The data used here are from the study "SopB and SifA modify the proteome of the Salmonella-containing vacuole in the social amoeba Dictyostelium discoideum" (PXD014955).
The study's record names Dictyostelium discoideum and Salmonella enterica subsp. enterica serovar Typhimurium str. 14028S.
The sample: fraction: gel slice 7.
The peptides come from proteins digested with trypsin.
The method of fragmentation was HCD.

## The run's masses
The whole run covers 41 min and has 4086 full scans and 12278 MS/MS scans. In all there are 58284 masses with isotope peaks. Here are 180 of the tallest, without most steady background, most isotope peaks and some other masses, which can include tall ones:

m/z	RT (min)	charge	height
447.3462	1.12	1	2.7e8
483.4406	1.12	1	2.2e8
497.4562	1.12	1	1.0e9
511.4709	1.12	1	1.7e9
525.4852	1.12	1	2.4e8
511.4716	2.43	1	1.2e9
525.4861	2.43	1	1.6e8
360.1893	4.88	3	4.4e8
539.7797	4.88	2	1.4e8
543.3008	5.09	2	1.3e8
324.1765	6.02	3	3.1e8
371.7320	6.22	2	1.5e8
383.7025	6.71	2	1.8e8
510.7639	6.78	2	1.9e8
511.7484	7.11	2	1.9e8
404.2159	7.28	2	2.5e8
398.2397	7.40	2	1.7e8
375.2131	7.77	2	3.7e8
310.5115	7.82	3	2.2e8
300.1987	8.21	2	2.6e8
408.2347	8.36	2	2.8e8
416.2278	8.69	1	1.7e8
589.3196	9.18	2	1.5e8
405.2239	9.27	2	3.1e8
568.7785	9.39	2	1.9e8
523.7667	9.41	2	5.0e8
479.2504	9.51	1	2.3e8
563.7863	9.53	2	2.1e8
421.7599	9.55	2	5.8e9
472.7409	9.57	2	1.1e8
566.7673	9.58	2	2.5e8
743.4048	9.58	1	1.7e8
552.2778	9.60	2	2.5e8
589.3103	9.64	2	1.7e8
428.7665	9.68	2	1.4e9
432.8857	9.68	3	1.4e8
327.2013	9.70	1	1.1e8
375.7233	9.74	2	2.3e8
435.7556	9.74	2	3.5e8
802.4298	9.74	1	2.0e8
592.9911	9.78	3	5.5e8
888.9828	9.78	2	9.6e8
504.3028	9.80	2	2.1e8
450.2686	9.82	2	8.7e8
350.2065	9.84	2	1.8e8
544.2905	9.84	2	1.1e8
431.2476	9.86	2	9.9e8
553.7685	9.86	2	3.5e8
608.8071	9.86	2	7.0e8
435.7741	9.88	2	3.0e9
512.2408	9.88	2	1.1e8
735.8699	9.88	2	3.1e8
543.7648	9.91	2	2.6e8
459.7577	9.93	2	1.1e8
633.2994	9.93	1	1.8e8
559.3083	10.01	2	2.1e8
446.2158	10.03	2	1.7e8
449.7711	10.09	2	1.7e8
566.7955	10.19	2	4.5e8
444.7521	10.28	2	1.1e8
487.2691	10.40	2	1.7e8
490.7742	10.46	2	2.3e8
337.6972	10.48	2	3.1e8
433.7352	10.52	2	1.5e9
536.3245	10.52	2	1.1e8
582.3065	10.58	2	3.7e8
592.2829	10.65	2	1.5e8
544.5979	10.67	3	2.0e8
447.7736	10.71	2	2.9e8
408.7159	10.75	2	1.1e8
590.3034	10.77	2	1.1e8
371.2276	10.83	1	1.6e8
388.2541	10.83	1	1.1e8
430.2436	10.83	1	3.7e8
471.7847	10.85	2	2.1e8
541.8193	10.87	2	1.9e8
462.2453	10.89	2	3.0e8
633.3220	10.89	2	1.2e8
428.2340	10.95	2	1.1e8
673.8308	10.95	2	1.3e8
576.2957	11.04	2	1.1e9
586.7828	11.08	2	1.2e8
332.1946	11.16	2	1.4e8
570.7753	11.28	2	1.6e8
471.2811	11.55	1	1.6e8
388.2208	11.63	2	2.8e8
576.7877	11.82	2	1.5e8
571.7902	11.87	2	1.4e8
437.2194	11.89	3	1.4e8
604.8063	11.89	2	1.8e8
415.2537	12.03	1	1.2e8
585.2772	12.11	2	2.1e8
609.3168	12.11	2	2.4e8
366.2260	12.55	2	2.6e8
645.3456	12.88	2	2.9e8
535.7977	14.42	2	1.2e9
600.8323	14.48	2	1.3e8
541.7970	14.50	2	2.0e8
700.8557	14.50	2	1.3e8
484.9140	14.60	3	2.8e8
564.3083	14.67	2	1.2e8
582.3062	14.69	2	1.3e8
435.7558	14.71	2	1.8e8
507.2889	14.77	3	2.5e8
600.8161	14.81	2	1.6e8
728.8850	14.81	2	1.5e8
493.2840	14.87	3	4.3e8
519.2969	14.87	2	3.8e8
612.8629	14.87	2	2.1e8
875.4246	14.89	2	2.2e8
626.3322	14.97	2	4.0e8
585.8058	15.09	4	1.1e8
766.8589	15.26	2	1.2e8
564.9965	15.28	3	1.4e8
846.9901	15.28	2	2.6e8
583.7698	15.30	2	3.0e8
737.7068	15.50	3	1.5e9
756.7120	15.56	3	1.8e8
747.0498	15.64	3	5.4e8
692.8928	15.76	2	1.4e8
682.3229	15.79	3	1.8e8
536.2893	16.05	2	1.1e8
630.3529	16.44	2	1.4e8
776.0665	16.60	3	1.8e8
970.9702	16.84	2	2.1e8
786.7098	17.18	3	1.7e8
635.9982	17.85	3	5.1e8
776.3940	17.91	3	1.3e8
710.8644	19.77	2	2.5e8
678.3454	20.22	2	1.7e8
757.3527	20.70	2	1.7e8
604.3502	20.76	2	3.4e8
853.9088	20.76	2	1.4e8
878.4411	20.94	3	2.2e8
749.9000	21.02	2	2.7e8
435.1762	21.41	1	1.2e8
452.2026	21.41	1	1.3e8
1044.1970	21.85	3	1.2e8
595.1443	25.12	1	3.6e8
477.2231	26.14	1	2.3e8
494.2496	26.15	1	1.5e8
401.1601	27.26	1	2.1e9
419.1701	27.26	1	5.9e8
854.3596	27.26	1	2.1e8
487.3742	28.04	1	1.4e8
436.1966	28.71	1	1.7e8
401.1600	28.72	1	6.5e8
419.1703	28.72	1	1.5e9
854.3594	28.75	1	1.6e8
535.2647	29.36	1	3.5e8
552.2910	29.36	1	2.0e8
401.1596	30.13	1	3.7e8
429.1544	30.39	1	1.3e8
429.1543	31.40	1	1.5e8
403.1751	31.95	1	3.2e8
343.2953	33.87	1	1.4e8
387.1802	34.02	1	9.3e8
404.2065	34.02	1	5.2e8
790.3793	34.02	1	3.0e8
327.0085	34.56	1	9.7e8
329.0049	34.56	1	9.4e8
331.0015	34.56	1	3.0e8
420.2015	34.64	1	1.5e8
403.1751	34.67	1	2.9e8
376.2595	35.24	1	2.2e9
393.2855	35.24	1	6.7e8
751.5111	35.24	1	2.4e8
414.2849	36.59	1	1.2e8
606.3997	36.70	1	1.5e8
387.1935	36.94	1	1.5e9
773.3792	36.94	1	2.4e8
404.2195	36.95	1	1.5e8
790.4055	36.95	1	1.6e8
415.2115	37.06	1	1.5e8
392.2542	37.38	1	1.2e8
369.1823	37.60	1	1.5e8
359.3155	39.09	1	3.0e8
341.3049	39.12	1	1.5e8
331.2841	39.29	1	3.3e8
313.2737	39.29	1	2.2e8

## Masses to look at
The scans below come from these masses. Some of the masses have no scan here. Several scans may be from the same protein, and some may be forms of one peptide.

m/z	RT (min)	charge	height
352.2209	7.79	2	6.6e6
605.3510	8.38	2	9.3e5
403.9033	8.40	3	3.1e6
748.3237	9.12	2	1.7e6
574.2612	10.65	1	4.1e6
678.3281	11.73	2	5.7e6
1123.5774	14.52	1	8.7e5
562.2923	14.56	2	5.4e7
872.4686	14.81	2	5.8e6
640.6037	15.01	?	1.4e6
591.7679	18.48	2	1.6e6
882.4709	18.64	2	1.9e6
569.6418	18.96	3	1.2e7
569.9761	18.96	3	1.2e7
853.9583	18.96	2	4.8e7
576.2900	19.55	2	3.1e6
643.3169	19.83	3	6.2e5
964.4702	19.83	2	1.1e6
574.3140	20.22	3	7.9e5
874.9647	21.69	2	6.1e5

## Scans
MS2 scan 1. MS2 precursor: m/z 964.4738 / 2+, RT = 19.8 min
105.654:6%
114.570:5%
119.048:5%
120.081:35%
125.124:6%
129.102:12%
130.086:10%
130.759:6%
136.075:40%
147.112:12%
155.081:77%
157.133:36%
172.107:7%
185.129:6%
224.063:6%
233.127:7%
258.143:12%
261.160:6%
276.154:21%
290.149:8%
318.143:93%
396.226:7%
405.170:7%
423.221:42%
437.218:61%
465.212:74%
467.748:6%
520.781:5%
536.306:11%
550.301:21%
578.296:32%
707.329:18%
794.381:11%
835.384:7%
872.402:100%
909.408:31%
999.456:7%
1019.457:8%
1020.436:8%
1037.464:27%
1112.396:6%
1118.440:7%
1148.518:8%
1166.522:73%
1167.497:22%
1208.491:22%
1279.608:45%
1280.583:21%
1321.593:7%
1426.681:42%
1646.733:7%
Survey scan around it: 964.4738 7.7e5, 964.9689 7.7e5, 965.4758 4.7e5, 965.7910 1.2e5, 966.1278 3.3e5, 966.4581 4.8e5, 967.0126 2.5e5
Ions assigned:
  147.112 y1
  276.154 y2
  423.221 y3
  536.306 y4
  794.381 y6
  909.408 y7
  1037.464 y8
  1166.522 y9
  1279.608 y10
  1426.681 y11
  1646.733 y13
  872.402 y14(2+)
  185.129 b2
  129.102 y1-H2O
  130.086 y1-NH3
  258.143 y2-H2O
  1019.457 y8-H2O
  1020.436 y8-NH3
  1148.518 y9-H2O
  157.133 a2
  155.081 internal PG
  261.160 internal FI
  318.143 internal PGY
  465.212 internal PGYF
  578.296 internal PGYFI
  120.081 Imm-F
  136.075 Imm-Y
First choice: AIPGYFIEQDEEIFEK 99%

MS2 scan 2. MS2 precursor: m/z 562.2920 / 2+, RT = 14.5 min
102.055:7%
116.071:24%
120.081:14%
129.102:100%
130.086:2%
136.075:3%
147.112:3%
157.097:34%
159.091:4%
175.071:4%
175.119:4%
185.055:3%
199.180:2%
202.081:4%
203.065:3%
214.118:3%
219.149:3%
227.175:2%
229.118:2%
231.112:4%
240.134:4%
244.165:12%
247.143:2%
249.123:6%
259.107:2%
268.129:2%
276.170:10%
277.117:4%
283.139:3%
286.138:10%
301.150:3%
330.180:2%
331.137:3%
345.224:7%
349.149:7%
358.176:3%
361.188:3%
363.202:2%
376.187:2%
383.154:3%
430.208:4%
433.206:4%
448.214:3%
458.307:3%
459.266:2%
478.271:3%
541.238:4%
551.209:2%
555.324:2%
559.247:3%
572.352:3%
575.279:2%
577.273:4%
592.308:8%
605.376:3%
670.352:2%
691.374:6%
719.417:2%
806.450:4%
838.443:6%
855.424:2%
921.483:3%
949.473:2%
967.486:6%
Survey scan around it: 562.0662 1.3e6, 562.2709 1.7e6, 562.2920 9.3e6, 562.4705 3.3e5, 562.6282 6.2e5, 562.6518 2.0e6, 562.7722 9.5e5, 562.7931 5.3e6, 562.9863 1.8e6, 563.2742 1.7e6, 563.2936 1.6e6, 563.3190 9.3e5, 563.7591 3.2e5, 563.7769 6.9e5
Ions assigned:
  116.071 y1
  244.165 y2
  592.308 y5
  691.374 y6
  838.443 y7
  967.486 y8
  157.097 b2
  286.138 b3
  433.206 b4
  575.279 y5-NH3
  949.473 y8-H2O
  268.129 b3-H2O
  129.102 a2
  202.081 internal NS
  214.118 internal VN
  219.149 internal FV-CO
  229.118 internal VE
  247.143 internal FV
  249.123 internal EF-CO
  259.107 internal EF-H2O
  276.170 internal FK
  277.117 internal EF
  283.139 internal VNS-H2O
  301.150 internal VNS
  331.137 internal NSF-H2O
  349.149 internal NSF
  358.176 internal VEF-H2O
  361.188 internal FVN
  363.202 internal SFK
  376.187 internal VEF
  102.055 Imm-E
  120.081 Imm-F
First choice: GVEFVNSFKP 99%

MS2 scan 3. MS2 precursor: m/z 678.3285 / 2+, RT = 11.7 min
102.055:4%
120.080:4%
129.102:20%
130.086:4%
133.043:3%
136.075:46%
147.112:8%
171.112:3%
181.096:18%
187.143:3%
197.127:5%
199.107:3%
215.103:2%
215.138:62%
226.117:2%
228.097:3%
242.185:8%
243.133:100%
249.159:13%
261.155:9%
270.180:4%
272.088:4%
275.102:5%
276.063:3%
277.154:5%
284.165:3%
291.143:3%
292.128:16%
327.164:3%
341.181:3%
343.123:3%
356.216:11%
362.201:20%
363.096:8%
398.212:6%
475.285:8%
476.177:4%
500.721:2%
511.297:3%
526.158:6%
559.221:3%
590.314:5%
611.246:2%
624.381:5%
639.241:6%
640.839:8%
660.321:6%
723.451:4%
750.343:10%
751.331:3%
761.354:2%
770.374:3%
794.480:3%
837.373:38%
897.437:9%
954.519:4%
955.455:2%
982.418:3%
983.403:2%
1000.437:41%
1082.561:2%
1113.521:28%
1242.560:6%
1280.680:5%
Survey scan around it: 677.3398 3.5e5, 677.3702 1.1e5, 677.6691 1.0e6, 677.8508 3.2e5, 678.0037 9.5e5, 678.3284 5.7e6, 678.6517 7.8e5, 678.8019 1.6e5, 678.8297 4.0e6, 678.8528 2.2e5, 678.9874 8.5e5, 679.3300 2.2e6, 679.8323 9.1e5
Ions assigned:
  147.112 y1
  261.155 y2
  362.201 y3
  475.285 y4
  590.314 y5
  750.343 y6
  837.373 y7
  1000.437 y8
  500.721 y8(2+)
  1113.521 y9
  1242.560 y10
  243.133 b2
  356.216 b3
  129.102 y1-H2O
  130.086 y1-NH3
  982.418 y8-H2O
  983.403 y8-NH3
  215.138 a2
  249.159 internal IY-CO
  276.063 internal C(+57.02)D
  277.154 internal IY
  363.096 internal SC(+57.02)D
  476.177 internal SC(+57.02)DI
  526.158 internal YSC(+57.02)D
  102.055 Imm-E
  133.043 Imm-C(cam)
  136.075 Imm-Y
First choice: IEIYSC(+57.02)DITNK 99%

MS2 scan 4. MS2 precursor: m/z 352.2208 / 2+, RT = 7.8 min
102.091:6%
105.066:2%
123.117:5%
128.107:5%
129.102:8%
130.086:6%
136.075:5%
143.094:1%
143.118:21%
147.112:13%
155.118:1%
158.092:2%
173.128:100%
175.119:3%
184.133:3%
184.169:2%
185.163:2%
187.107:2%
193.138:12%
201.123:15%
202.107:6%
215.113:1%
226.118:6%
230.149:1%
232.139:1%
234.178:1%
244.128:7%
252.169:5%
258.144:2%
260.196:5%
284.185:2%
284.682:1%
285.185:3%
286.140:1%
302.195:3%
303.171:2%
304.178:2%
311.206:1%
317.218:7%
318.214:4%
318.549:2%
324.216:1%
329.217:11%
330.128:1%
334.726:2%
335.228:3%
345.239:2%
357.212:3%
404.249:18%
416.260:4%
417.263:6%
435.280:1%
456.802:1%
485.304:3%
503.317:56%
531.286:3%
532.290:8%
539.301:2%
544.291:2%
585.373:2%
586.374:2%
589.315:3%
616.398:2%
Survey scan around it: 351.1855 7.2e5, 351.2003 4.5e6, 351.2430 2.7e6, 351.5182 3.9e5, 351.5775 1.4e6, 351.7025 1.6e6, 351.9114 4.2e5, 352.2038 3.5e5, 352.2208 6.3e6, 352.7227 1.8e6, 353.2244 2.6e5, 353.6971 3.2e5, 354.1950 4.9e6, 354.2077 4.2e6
Ions assigned:
  147.112 y1
  260.196 y2
  317.218 y3
  404.249 y4
  503.317 y5
  616.398 y6
  201.123 b2
  129.102 y1-H2O
  130.086 y1-NH3
  485.304 y5-H2O
  173.128 a2
  187.107 internal VS
  226.118 internal VSG-H2O
  244.128 internal VSG
  258.144 internal SGI
  357.212 internal IVSG
First choice: SIVSGIK 95%

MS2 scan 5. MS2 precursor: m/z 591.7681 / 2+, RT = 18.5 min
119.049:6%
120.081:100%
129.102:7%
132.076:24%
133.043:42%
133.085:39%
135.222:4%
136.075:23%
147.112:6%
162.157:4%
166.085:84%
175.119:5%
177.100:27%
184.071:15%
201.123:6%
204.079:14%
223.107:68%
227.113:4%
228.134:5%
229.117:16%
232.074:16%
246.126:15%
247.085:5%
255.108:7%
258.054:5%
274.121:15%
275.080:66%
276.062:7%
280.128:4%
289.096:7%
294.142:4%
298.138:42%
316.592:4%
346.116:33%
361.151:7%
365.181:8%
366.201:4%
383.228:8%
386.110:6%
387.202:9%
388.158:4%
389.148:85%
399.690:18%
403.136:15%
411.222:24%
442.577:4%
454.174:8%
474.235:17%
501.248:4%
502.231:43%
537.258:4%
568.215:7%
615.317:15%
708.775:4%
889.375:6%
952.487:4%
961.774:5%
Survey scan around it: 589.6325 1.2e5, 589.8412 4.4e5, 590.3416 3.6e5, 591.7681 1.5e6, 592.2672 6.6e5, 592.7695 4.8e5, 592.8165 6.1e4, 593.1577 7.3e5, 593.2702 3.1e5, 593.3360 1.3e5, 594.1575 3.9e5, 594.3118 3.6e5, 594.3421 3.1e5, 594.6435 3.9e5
Ions assigned:
  166.085 y1
  223.107 y2
  294.142 y3
  454.174 y4
  568.215 y5
  229.117 b2
  389.148 b3
  502.231 b4
  615.317 b5
  201.123 a2
  361.151 a3
  474.235 a4
  204.079 internal C(+57.02)A-CO
  228.134 internal IN
  232.074 internal C(+57.02)A
  246.126 internal C(+57.02)L-CO
  247.085 internal NC(+57.02)-CO
  274.121 internal C(+57.02)L
  275.080 internal NC(+57.02)
  276.062 internal DC(+57.02)
  289.096 internal C(+57.02)AG
  346.116 internal NC(+57.02)A
  387.202 internal C(+57.02)LI
  403.136 internal NC(+57.02)AG
  501.248 internal C(+57.02)LIN
  120.081 Imm-F
  133.043 Imm-C(cam)
First choice: IDC(+57.02)LINC(+57.02)AGF 99%

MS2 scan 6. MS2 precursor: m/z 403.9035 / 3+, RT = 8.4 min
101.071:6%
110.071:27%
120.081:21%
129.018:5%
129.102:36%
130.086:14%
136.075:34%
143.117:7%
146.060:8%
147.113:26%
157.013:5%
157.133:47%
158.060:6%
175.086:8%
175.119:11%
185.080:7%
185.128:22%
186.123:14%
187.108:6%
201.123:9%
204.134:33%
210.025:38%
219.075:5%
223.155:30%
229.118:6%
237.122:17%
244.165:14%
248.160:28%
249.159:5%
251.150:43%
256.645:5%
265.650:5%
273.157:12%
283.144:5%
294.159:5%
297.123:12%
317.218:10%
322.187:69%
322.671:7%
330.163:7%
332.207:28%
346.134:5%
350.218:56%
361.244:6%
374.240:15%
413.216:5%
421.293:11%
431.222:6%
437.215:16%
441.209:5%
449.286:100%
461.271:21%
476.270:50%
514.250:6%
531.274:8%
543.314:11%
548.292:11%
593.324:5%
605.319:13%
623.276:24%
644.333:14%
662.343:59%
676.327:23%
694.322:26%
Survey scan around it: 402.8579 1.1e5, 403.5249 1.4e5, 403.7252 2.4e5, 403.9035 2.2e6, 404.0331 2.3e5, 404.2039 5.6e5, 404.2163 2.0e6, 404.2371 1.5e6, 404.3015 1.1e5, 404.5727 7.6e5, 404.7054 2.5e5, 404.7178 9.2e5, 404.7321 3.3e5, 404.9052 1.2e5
Ions assigned:
  147.113 y1
  204.134 y2
  317.218 y3
  374.240 y4
  461.271 y5
  605.319 y7
  662.343 y8
  251.150 b2
  350.218 b3
  449.286 b4
  129.102 y1-H2O
  130.086 y1-NH3
  186.123 y2-H2O
  187.108 y2-NH3
  531.274 y6-NH3
  265.650 y6-H2O(2+)
  294.159 y7-H2O(2+)
  644.333 y8-H2O
  322.671 y8-H2O(2+)
  332.207 b3-H2O
  223.155 a2
  421.293 a4
  110.071 Imm-H
First choice: HIVVVGGSSGIGK 99%

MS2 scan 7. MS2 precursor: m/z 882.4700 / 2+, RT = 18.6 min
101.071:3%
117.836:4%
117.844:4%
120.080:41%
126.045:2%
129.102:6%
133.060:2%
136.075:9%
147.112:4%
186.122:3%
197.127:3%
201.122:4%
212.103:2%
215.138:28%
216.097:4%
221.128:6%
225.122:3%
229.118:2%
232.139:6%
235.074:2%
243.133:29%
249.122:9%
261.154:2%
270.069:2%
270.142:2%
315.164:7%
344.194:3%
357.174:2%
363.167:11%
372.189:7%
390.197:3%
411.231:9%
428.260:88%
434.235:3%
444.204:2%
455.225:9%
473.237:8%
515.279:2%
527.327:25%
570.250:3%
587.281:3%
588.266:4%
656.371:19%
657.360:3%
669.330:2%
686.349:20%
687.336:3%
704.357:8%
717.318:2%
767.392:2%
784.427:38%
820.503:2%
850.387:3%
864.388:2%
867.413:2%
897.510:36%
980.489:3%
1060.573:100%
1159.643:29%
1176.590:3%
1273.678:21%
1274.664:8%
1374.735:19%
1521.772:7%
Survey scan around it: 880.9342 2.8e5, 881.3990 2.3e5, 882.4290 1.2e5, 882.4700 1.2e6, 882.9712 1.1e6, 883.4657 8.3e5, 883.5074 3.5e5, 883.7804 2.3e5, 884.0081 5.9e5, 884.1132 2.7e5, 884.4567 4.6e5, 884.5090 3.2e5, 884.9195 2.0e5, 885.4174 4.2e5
Ions assigned: -
First choice: not identified

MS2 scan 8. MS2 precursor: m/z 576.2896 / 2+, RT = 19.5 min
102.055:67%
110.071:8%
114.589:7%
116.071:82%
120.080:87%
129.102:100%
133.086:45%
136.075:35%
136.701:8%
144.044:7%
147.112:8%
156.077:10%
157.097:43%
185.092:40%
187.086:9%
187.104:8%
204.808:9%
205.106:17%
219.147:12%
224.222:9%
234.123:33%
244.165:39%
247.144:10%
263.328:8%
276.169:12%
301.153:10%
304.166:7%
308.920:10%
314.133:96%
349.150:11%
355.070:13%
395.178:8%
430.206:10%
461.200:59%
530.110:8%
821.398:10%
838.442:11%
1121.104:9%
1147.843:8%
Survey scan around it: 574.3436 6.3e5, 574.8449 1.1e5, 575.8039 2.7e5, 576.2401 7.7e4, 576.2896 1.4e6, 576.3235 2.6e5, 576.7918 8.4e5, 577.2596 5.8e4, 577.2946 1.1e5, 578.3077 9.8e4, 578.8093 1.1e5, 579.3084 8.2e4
Compared with scan 2, the neutral mass is about 28.00 Da heavier. Shared peaks include scan 2's y1, y2 and y7. Shifted by that mass: scan 2's b2 to 185.092, b3 to 314.133, b4 to 461.200.
Ions assigned:
  116.071 y1
  244.165 y2
  838.442 y7
  185.092 b2
  314.133 b3
  461.200 b4
  157.097 a2
  219.147 internal FV-CO
  247.144 internal FV
  276.169 internal FK
  349.150 internal NSF
  102.055 Imm-E
  120.080 Imm-F
First choice: (+27.99)-GVEFVNSFKP 90%

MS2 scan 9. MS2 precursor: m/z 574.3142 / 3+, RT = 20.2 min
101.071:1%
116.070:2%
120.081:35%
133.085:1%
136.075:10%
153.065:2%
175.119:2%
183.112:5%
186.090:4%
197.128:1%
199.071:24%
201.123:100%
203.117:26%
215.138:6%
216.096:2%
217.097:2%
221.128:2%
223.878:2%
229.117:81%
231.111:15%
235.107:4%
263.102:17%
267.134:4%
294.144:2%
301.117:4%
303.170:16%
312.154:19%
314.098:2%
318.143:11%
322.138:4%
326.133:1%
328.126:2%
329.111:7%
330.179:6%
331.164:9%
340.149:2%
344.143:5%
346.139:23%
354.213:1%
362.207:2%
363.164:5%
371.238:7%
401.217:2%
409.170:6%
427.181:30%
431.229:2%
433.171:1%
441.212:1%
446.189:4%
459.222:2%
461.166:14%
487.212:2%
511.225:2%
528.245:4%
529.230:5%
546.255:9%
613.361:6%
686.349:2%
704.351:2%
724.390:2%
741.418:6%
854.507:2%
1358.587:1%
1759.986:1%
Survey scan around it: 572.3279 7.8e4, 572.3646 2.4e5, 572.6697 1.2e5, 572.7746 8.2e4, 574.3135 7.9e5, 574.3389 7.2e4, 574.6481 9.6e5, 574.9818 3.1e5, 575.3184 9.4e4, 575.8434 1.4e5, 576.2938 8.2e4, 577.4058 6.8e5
Ions assigned:
  175.119 y1
  371.238 y3
  613.361 y5
  741.418 y6
  854.507 y7
  704.351 b6
  354.213 y3-NH3
  724.390 y6-NH3
  686.349 b6-H2O
  215.138 a2
  362.207 a3
  101.071 Imm-Q
  120.081 Imm-F
  136.075 Imm-Y
First choice: ELFTNVYLQE(+14.02)VPVR 40% / something else 60%

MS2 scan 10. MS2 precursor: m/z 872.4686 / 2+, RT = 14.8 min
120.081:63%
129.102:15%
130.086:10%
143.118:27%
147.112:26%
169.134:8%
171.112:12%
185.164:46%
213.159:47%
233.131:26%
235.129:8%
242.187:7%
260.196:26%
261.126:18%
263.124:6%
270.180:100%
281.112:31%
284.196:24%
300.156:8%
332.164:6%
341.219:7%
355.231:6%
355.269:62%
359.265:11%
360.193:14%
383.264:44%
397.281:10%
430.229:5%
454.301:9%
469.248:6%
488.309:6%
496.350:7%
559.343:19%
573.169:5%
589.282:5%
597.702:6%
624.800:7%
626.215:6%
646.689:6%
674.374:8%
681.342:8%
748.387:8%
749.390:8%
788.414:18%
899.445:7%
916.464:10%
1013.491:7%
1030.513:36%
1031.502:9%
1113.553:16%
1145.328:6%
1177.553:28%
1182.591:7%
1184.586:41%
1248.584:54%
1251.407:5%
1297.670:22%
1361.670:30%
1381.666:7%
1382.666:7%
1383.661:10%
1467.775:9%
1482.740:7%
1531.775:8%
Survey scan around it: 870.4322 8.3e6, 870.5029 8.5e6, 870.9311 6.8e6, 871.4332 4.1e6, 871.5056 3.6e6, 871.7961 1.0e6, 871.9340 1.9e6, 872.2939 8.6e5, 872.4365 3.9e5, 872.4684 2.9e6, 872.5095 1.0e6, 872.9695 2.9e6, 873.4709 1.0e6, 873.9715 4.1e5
Ions assigned:
  147.112 y1
  260.196 y2
  359.265 y3
  488.309 y4
  559.343 y5
  674.374 y6
  788.414 y7
  916.464 y8
  1030.513 y9
  1177.553 y10
  589.282 y10(2+)
  1248.584 y11
  624.800 y11(2+)
  1361.670 y12
  681.342 y12(2+)
  1531.775 y14
  213.159 b2
  270.180 b3
  383.264 b4
  496.350 b5
  129.102 y1-H2O
  130.086 y1-NH3
  899.445 y8-NH3
  1013.491 y9-NH3
  1113.553 y10-CH4SO
  1184.586 y11-CH4SO
  1297.670 y12-CH4SO
  1467.775 y14-CH4SO
  185.164 a2
  242.187 a3
  355.269 a4
  143.118 internal GI-CO
  171.112 internal GI
  284.196 internal GII
  300.156 internal AEV
  332.164 internal IAM(+15.99)
  355.231 internal GIIA
First choice: LVGIIAM(+15.99)NQNDAEVLK 99%

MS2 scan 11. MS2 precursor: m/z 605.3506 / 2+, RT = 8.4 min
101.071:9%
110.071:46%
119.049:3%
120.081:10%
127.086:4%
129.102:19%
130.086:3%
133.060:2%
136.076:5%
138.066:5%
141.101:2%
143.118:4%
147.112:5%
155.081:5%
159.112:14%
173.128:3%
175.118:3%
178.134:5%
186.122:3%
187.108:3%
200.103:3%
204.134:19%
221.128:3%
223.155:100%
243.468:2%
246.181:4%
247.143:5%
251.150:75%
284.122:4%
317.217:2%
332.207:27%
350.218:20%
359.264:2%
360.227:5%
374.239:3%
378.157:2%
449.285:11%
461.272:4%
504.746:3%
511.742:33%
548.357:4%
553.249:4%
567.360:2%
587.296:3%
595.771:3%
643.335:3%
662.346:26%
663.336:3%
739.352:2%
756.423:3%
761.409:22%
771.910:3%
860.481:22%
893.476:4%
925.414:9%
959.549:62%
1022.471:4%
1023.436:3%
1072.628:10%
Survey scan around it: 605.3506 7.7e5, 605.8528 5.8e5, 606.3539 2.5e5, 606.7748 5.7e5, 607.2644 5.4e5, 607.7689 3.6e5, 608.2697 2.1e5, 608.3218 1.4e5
The same neutral mass as scan 6, at another charge and at about the same time. The peaks in common include that scan's b3, b4, y1, y2, y3, y4, y5 and y8.
Ions assigned:
  147.112 y1
  204.134 y2
  317.217 y3
  374.239 y4
  461.272 y5
  662.346 y8
  761.409 y9
  860.481 y10
  959.549 y11
  1072.628 y12
  251.150 b2
  350.218 b3
  449.285 b4
  548.357 b5
  893.476 b10
  129.102 y1-H2O
  130.086 y1-NH3
  186.122 y2-H2O
  187.108 y2-NH3
  332.207 b3-H2O
  223.155 a2
  110.071 Imm-H
First choice: HIVVVGGSSGIGK 99%

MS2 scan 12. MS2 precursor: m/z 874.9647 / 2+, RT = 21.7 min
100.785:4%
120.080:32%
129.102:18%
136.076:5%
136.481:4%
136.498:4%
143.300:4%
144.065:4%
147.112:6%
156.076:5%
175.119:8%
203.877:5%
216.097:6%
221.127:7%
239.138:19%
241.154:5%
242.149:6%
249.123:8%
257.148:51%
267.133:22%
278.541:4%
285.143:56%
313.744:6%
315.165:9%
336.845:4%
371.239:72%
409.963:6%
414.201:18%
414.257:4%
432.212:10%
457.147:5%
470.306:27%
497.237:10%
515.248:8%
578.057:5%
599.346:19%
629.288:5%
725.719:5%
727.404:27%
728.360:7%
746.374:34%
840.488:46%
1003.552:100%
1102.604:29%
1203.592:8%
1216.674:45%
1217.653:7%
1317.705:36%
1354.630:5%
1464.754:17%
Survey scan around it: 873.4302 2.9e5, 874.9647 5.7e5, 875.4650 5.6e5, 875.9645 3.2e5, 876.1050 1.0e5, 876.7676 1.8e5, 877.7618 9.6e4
Ions assigned:
  175.119 y1
  371.239 y3
  470.306 y4
  599.346 y5
  727.404 y6
  840.488 y7
  1003.552 y8
  1102.604 y9
  1216.674 y10
  1317.705 y11
  1464.754 y12
  285.143 b2
  432.212 b3
  746.374 b6
  267.133 b2-H2O
  414.201 b3-H2O
  515.248 b4-H2O
  629.288 b5-H2O
  728.360 b6-H2O
  144.065 a1
  257.148 a2
  216.097 internal TN
  221.127 internal FT-CO
  242.149 internal LQ
  249.123 internal FT
  315.165 internal TNV
  120.080 Imm-F
  136.076 Imm-Y
First choice: (+42.01)-ELFTNVYLQEVPVR 70% / something else 30%

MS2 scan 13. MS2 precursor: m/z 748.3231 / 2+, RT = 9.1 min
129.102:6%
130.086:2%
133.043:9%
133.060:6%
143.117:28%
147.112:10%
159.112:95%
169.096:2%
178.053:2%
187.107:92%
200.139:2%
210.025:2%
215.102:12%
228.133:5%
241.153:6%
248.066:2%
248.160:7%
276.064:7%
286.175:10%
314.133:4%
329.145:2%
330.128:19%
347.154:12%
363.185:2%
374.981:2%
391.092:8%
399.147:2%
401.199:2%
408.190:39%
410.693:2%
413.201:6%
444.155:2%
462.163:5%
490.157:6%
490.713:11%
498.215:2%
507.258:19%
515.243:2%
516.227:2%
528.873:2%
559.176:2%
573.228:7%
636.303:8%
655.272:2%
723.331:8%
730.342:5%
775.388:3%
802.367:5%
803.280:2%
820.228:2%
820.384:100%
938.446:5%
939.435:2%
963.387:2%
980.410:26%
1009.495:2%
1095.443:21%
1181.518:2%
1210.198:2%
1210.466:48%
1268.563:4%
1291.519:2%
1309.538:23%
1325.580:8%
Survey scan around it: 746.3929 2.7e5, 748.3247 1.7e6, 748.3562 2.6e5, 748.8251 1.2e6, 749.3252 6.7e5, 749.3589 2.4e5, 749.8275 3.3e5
Ions assigned:
  147.112 y1
  248.160 y2
  408.190 y3
  507.258 y4
  636.303 y5
  723.331 y6
  820.384 y7
  410.693 y7(2+)
  980.410 y8
  490.713 y8(2+)
  1095.443 y9
  1210.466 y10
  1309.538 y11
  655.272 y11(2+)
  187.107 b2
  286.175 b3
  401.199 b4
  516.227 b5
  129.102 y1-H2O
  130.086 y1-NH3
  802.367 y7-H2O
  963.387 y8-NH3
  1291.519 y11-H2O
  169.096 b2-H2O
  498.215 b5-H2O
  159.112 a2
  215.102 internal VD
  276.064 internal DC(+57.02)
  314.133 internal PSE
  330.128 internal VDD
  391.092 internal DDC(+57.02)
  413.201 internal PSEV
  490.157 internal VDDC(+57.02)
  573.228 internal PSEVC(+57.02)
  133.043 Imm-C(cam)
First choice: SVVDDC(+57.02)PSEVC(+57.02)TK 99%

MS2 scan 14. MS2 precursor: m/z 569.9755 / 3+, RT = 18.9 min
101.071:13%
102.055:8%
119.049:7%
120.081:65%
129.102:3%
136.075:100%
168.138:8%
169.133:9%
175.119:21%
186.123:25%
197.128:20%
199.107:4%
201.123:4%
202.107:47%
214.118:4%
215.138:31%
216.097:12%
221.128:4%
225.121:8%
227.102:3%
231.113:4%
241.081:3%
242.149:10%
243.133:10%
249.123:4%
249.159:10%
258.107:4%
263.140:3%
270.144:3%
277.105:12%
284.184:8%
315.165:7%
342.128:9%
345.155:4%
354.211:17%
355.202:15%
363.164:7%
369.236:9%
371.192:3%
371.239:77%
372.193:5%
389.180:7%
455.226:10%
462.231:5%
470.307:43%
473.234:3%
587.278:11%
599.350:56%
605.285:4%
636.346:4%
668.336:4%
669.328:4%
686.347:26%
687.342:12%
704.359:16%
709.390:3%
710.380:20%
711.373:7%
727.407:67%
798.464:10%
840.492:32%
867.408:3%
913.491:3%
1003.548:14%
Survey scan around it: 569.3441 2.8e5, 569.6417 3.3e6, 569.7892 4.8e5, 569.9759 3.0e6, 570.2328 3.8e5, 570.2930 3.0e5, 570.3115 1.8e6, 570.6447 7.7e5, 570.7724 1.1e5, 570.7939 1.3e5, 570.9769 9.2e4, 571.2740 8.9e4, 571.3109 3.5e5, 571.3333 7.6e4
Ions assigned:
  175.119 y1
  371.239 y3
  186.123 y3(2+)
  470.307 y4
  599.350 y5
  727.407 y6
  840.492 y7
  1003.548 y8
  243.133 b2
  605.285 b5
  704.359 b6
  354.211 y3-NH3
  709.390 y6-H2O
  710.380 y6-NH3
  355.202 y6-H2O(2+)
  225.121 b2-H2O
  372.193 b3-H2O
  473.234 b4-H2O
  587.278 b5-H2O
  686.347 b6-H2O
  102.055 a1
  215.138 a2
  169.133 internal VP-CO
  197.128 internal VP
  214.118 internal NV
  216.097 internal TN
  221.128 internal FT-CO
  231.113 internal FT-H2O
  242.149 internal LQ
  249.123 internal FT
  258.107 internal QE
  263.140 internal VY
  315.165 internal TNV
  345.155 internal FTN-H2O
  363.164 internal FTN
  371.192 internal LQE
  462.231 internal FTNV
  101.071 Imm-Q
  120.081 Imm-F
  136.075 Imm-Y
First choice: ELFTNVYLQEVPVR at M+1 99%

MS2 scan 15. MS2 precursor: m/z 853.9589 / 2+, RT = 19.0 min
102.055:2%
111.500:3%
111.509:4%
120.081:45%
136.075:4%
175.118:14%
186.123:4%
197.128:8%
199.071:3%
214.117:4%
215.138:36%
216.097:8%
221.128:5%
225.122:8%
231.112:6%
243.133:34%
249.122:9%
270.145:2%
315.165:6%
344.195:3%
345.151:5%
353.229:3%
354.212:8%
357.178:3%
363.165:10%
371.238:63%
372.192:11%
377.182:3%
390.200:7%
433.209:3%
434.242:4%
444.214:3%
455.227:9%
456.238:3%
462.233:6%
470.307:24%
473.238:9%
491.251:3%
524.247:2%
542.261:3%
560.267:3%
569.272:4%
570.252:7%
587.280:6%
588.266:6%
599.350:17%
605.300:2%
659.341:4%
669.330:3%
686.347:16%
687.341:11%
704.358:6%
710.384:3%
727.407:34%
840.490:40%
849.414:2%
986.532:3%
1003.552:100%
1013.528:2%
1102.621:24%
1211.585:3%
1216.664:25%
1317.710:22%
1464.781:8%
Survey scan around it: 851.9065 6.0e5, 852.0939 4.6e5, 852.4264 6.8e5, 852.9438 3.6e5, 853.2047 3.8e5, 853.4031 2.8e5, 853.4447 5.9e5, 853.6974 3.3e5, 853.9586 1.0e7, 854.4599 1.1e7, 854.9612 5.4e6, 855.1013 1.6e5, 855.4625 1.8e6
Ions assigned:
  175.118 y1
  371.238 y3
  470.307 y4
  599.350 y5
  727.407 y6
  840.490 y7
  1003.552 y8
  1102.621 y9
  1216.664 y10
  1317.710 y11
  1464.781 y12
  243.133 b2
  390.200 b3
  491.251 b4
  704.358 b6
  353.229 y3-H2O
  354.212 y3-NH3
  710.384 y6-NH3
  986.532 y8-NH3
  225.122 b2-H2O
  372.192 b3-H2O
  473.238 b4-H2O
  587.280 b5-H2O
  588.266 b5-NH3
  686.347 b6-H2O
  849.414 b7-H2O
  102.055 a1
  215.138 a2
  186.123 internal NV-CO
  197.128 internal VP
  214.117 internal NV
  216.097 internal TN
  221.128 internal FT-CO
  231.112 internal FT-H2O
  249.122 internal FT
  315.165 internal TNV
  357.178 internal QEV
  363.165 internal FTN
  377.182 internal NVY
  462.233 internal FTNV
  120.081 Imm-F
  136.075 Imm-Y
First choice: ELFTNVYLQEVPVR 99%

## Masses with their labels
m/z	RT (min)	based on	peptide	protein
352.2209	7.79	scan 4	SIVSGIK	ksrA-1
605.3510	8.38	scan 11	HIVVVGGSSGIGK	ksrA-1
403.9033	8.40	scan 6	HIVVVGGSSGIGK	ksrA-1
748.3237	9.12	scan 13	SVVDDC(+57.02)PSEVC(+57.02)TK	ksrA-1
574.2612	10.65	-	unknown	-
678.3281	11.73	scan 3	IEIYSC(+57.02)DITNK	ksrA-1
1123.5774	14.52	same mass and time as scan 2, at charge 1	GVEFVNSFKP	pdhA
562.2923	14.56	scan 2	GVEFVNSFKP	pdhA
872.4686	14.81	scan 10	LVGIIAM(+15.99)NQNDAEVLK	ksrA-1
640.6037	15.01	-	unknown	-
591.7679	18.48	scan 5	IDC(+57.02)LINC(+57.02)AGF	ksrA-1
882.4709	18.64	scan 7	unknown	-
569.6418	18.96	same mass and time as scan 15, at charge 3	ELFTNVYLQEVPVR	pdhA
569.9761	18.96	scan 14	ELFTNVYLQEVPVR at M+1	pdhA
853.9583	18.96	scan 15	ELFTNVYLQEVPVR	pdhA
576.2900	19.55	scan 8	(+27.99)-GVEFVNSFKP	pdhA
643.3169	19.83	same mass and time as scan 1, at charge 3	AIPGYFIEQDEEIFEK	ksrA-1
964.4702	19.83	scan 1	AIPGYFIEQDEEIFEK	ksrA-1
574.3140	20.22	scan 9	ELFTNVYLQE(+14.02)VPVR (only a guess)	pdhA, if the peptide is right
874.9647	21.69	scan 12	(+42.01)-ELFTNVYLQEVPVR (uncertain)	pdhA, if the peptide is right

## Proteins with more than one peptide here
- Scans 1, 3, 4, 5, 6, 10, 11 and 13: 7 peptides of 3-ketodihydrosphingosine reductase (ksrA-1, Q556J2). These scans cover residues 31-43, 69-81, 94-104, 123-148, 263-269 and 309-324 of its 334 residues.
- Scans 2, 8, 14 and 15: 2 peptides of Pyruvate dehydrogenase E1 component subunit alpha, mitochondrial (pdhA, Q54C70). These scans cover residues 354-377 of its 377 residues. Scans 9 and 12 may belong here too.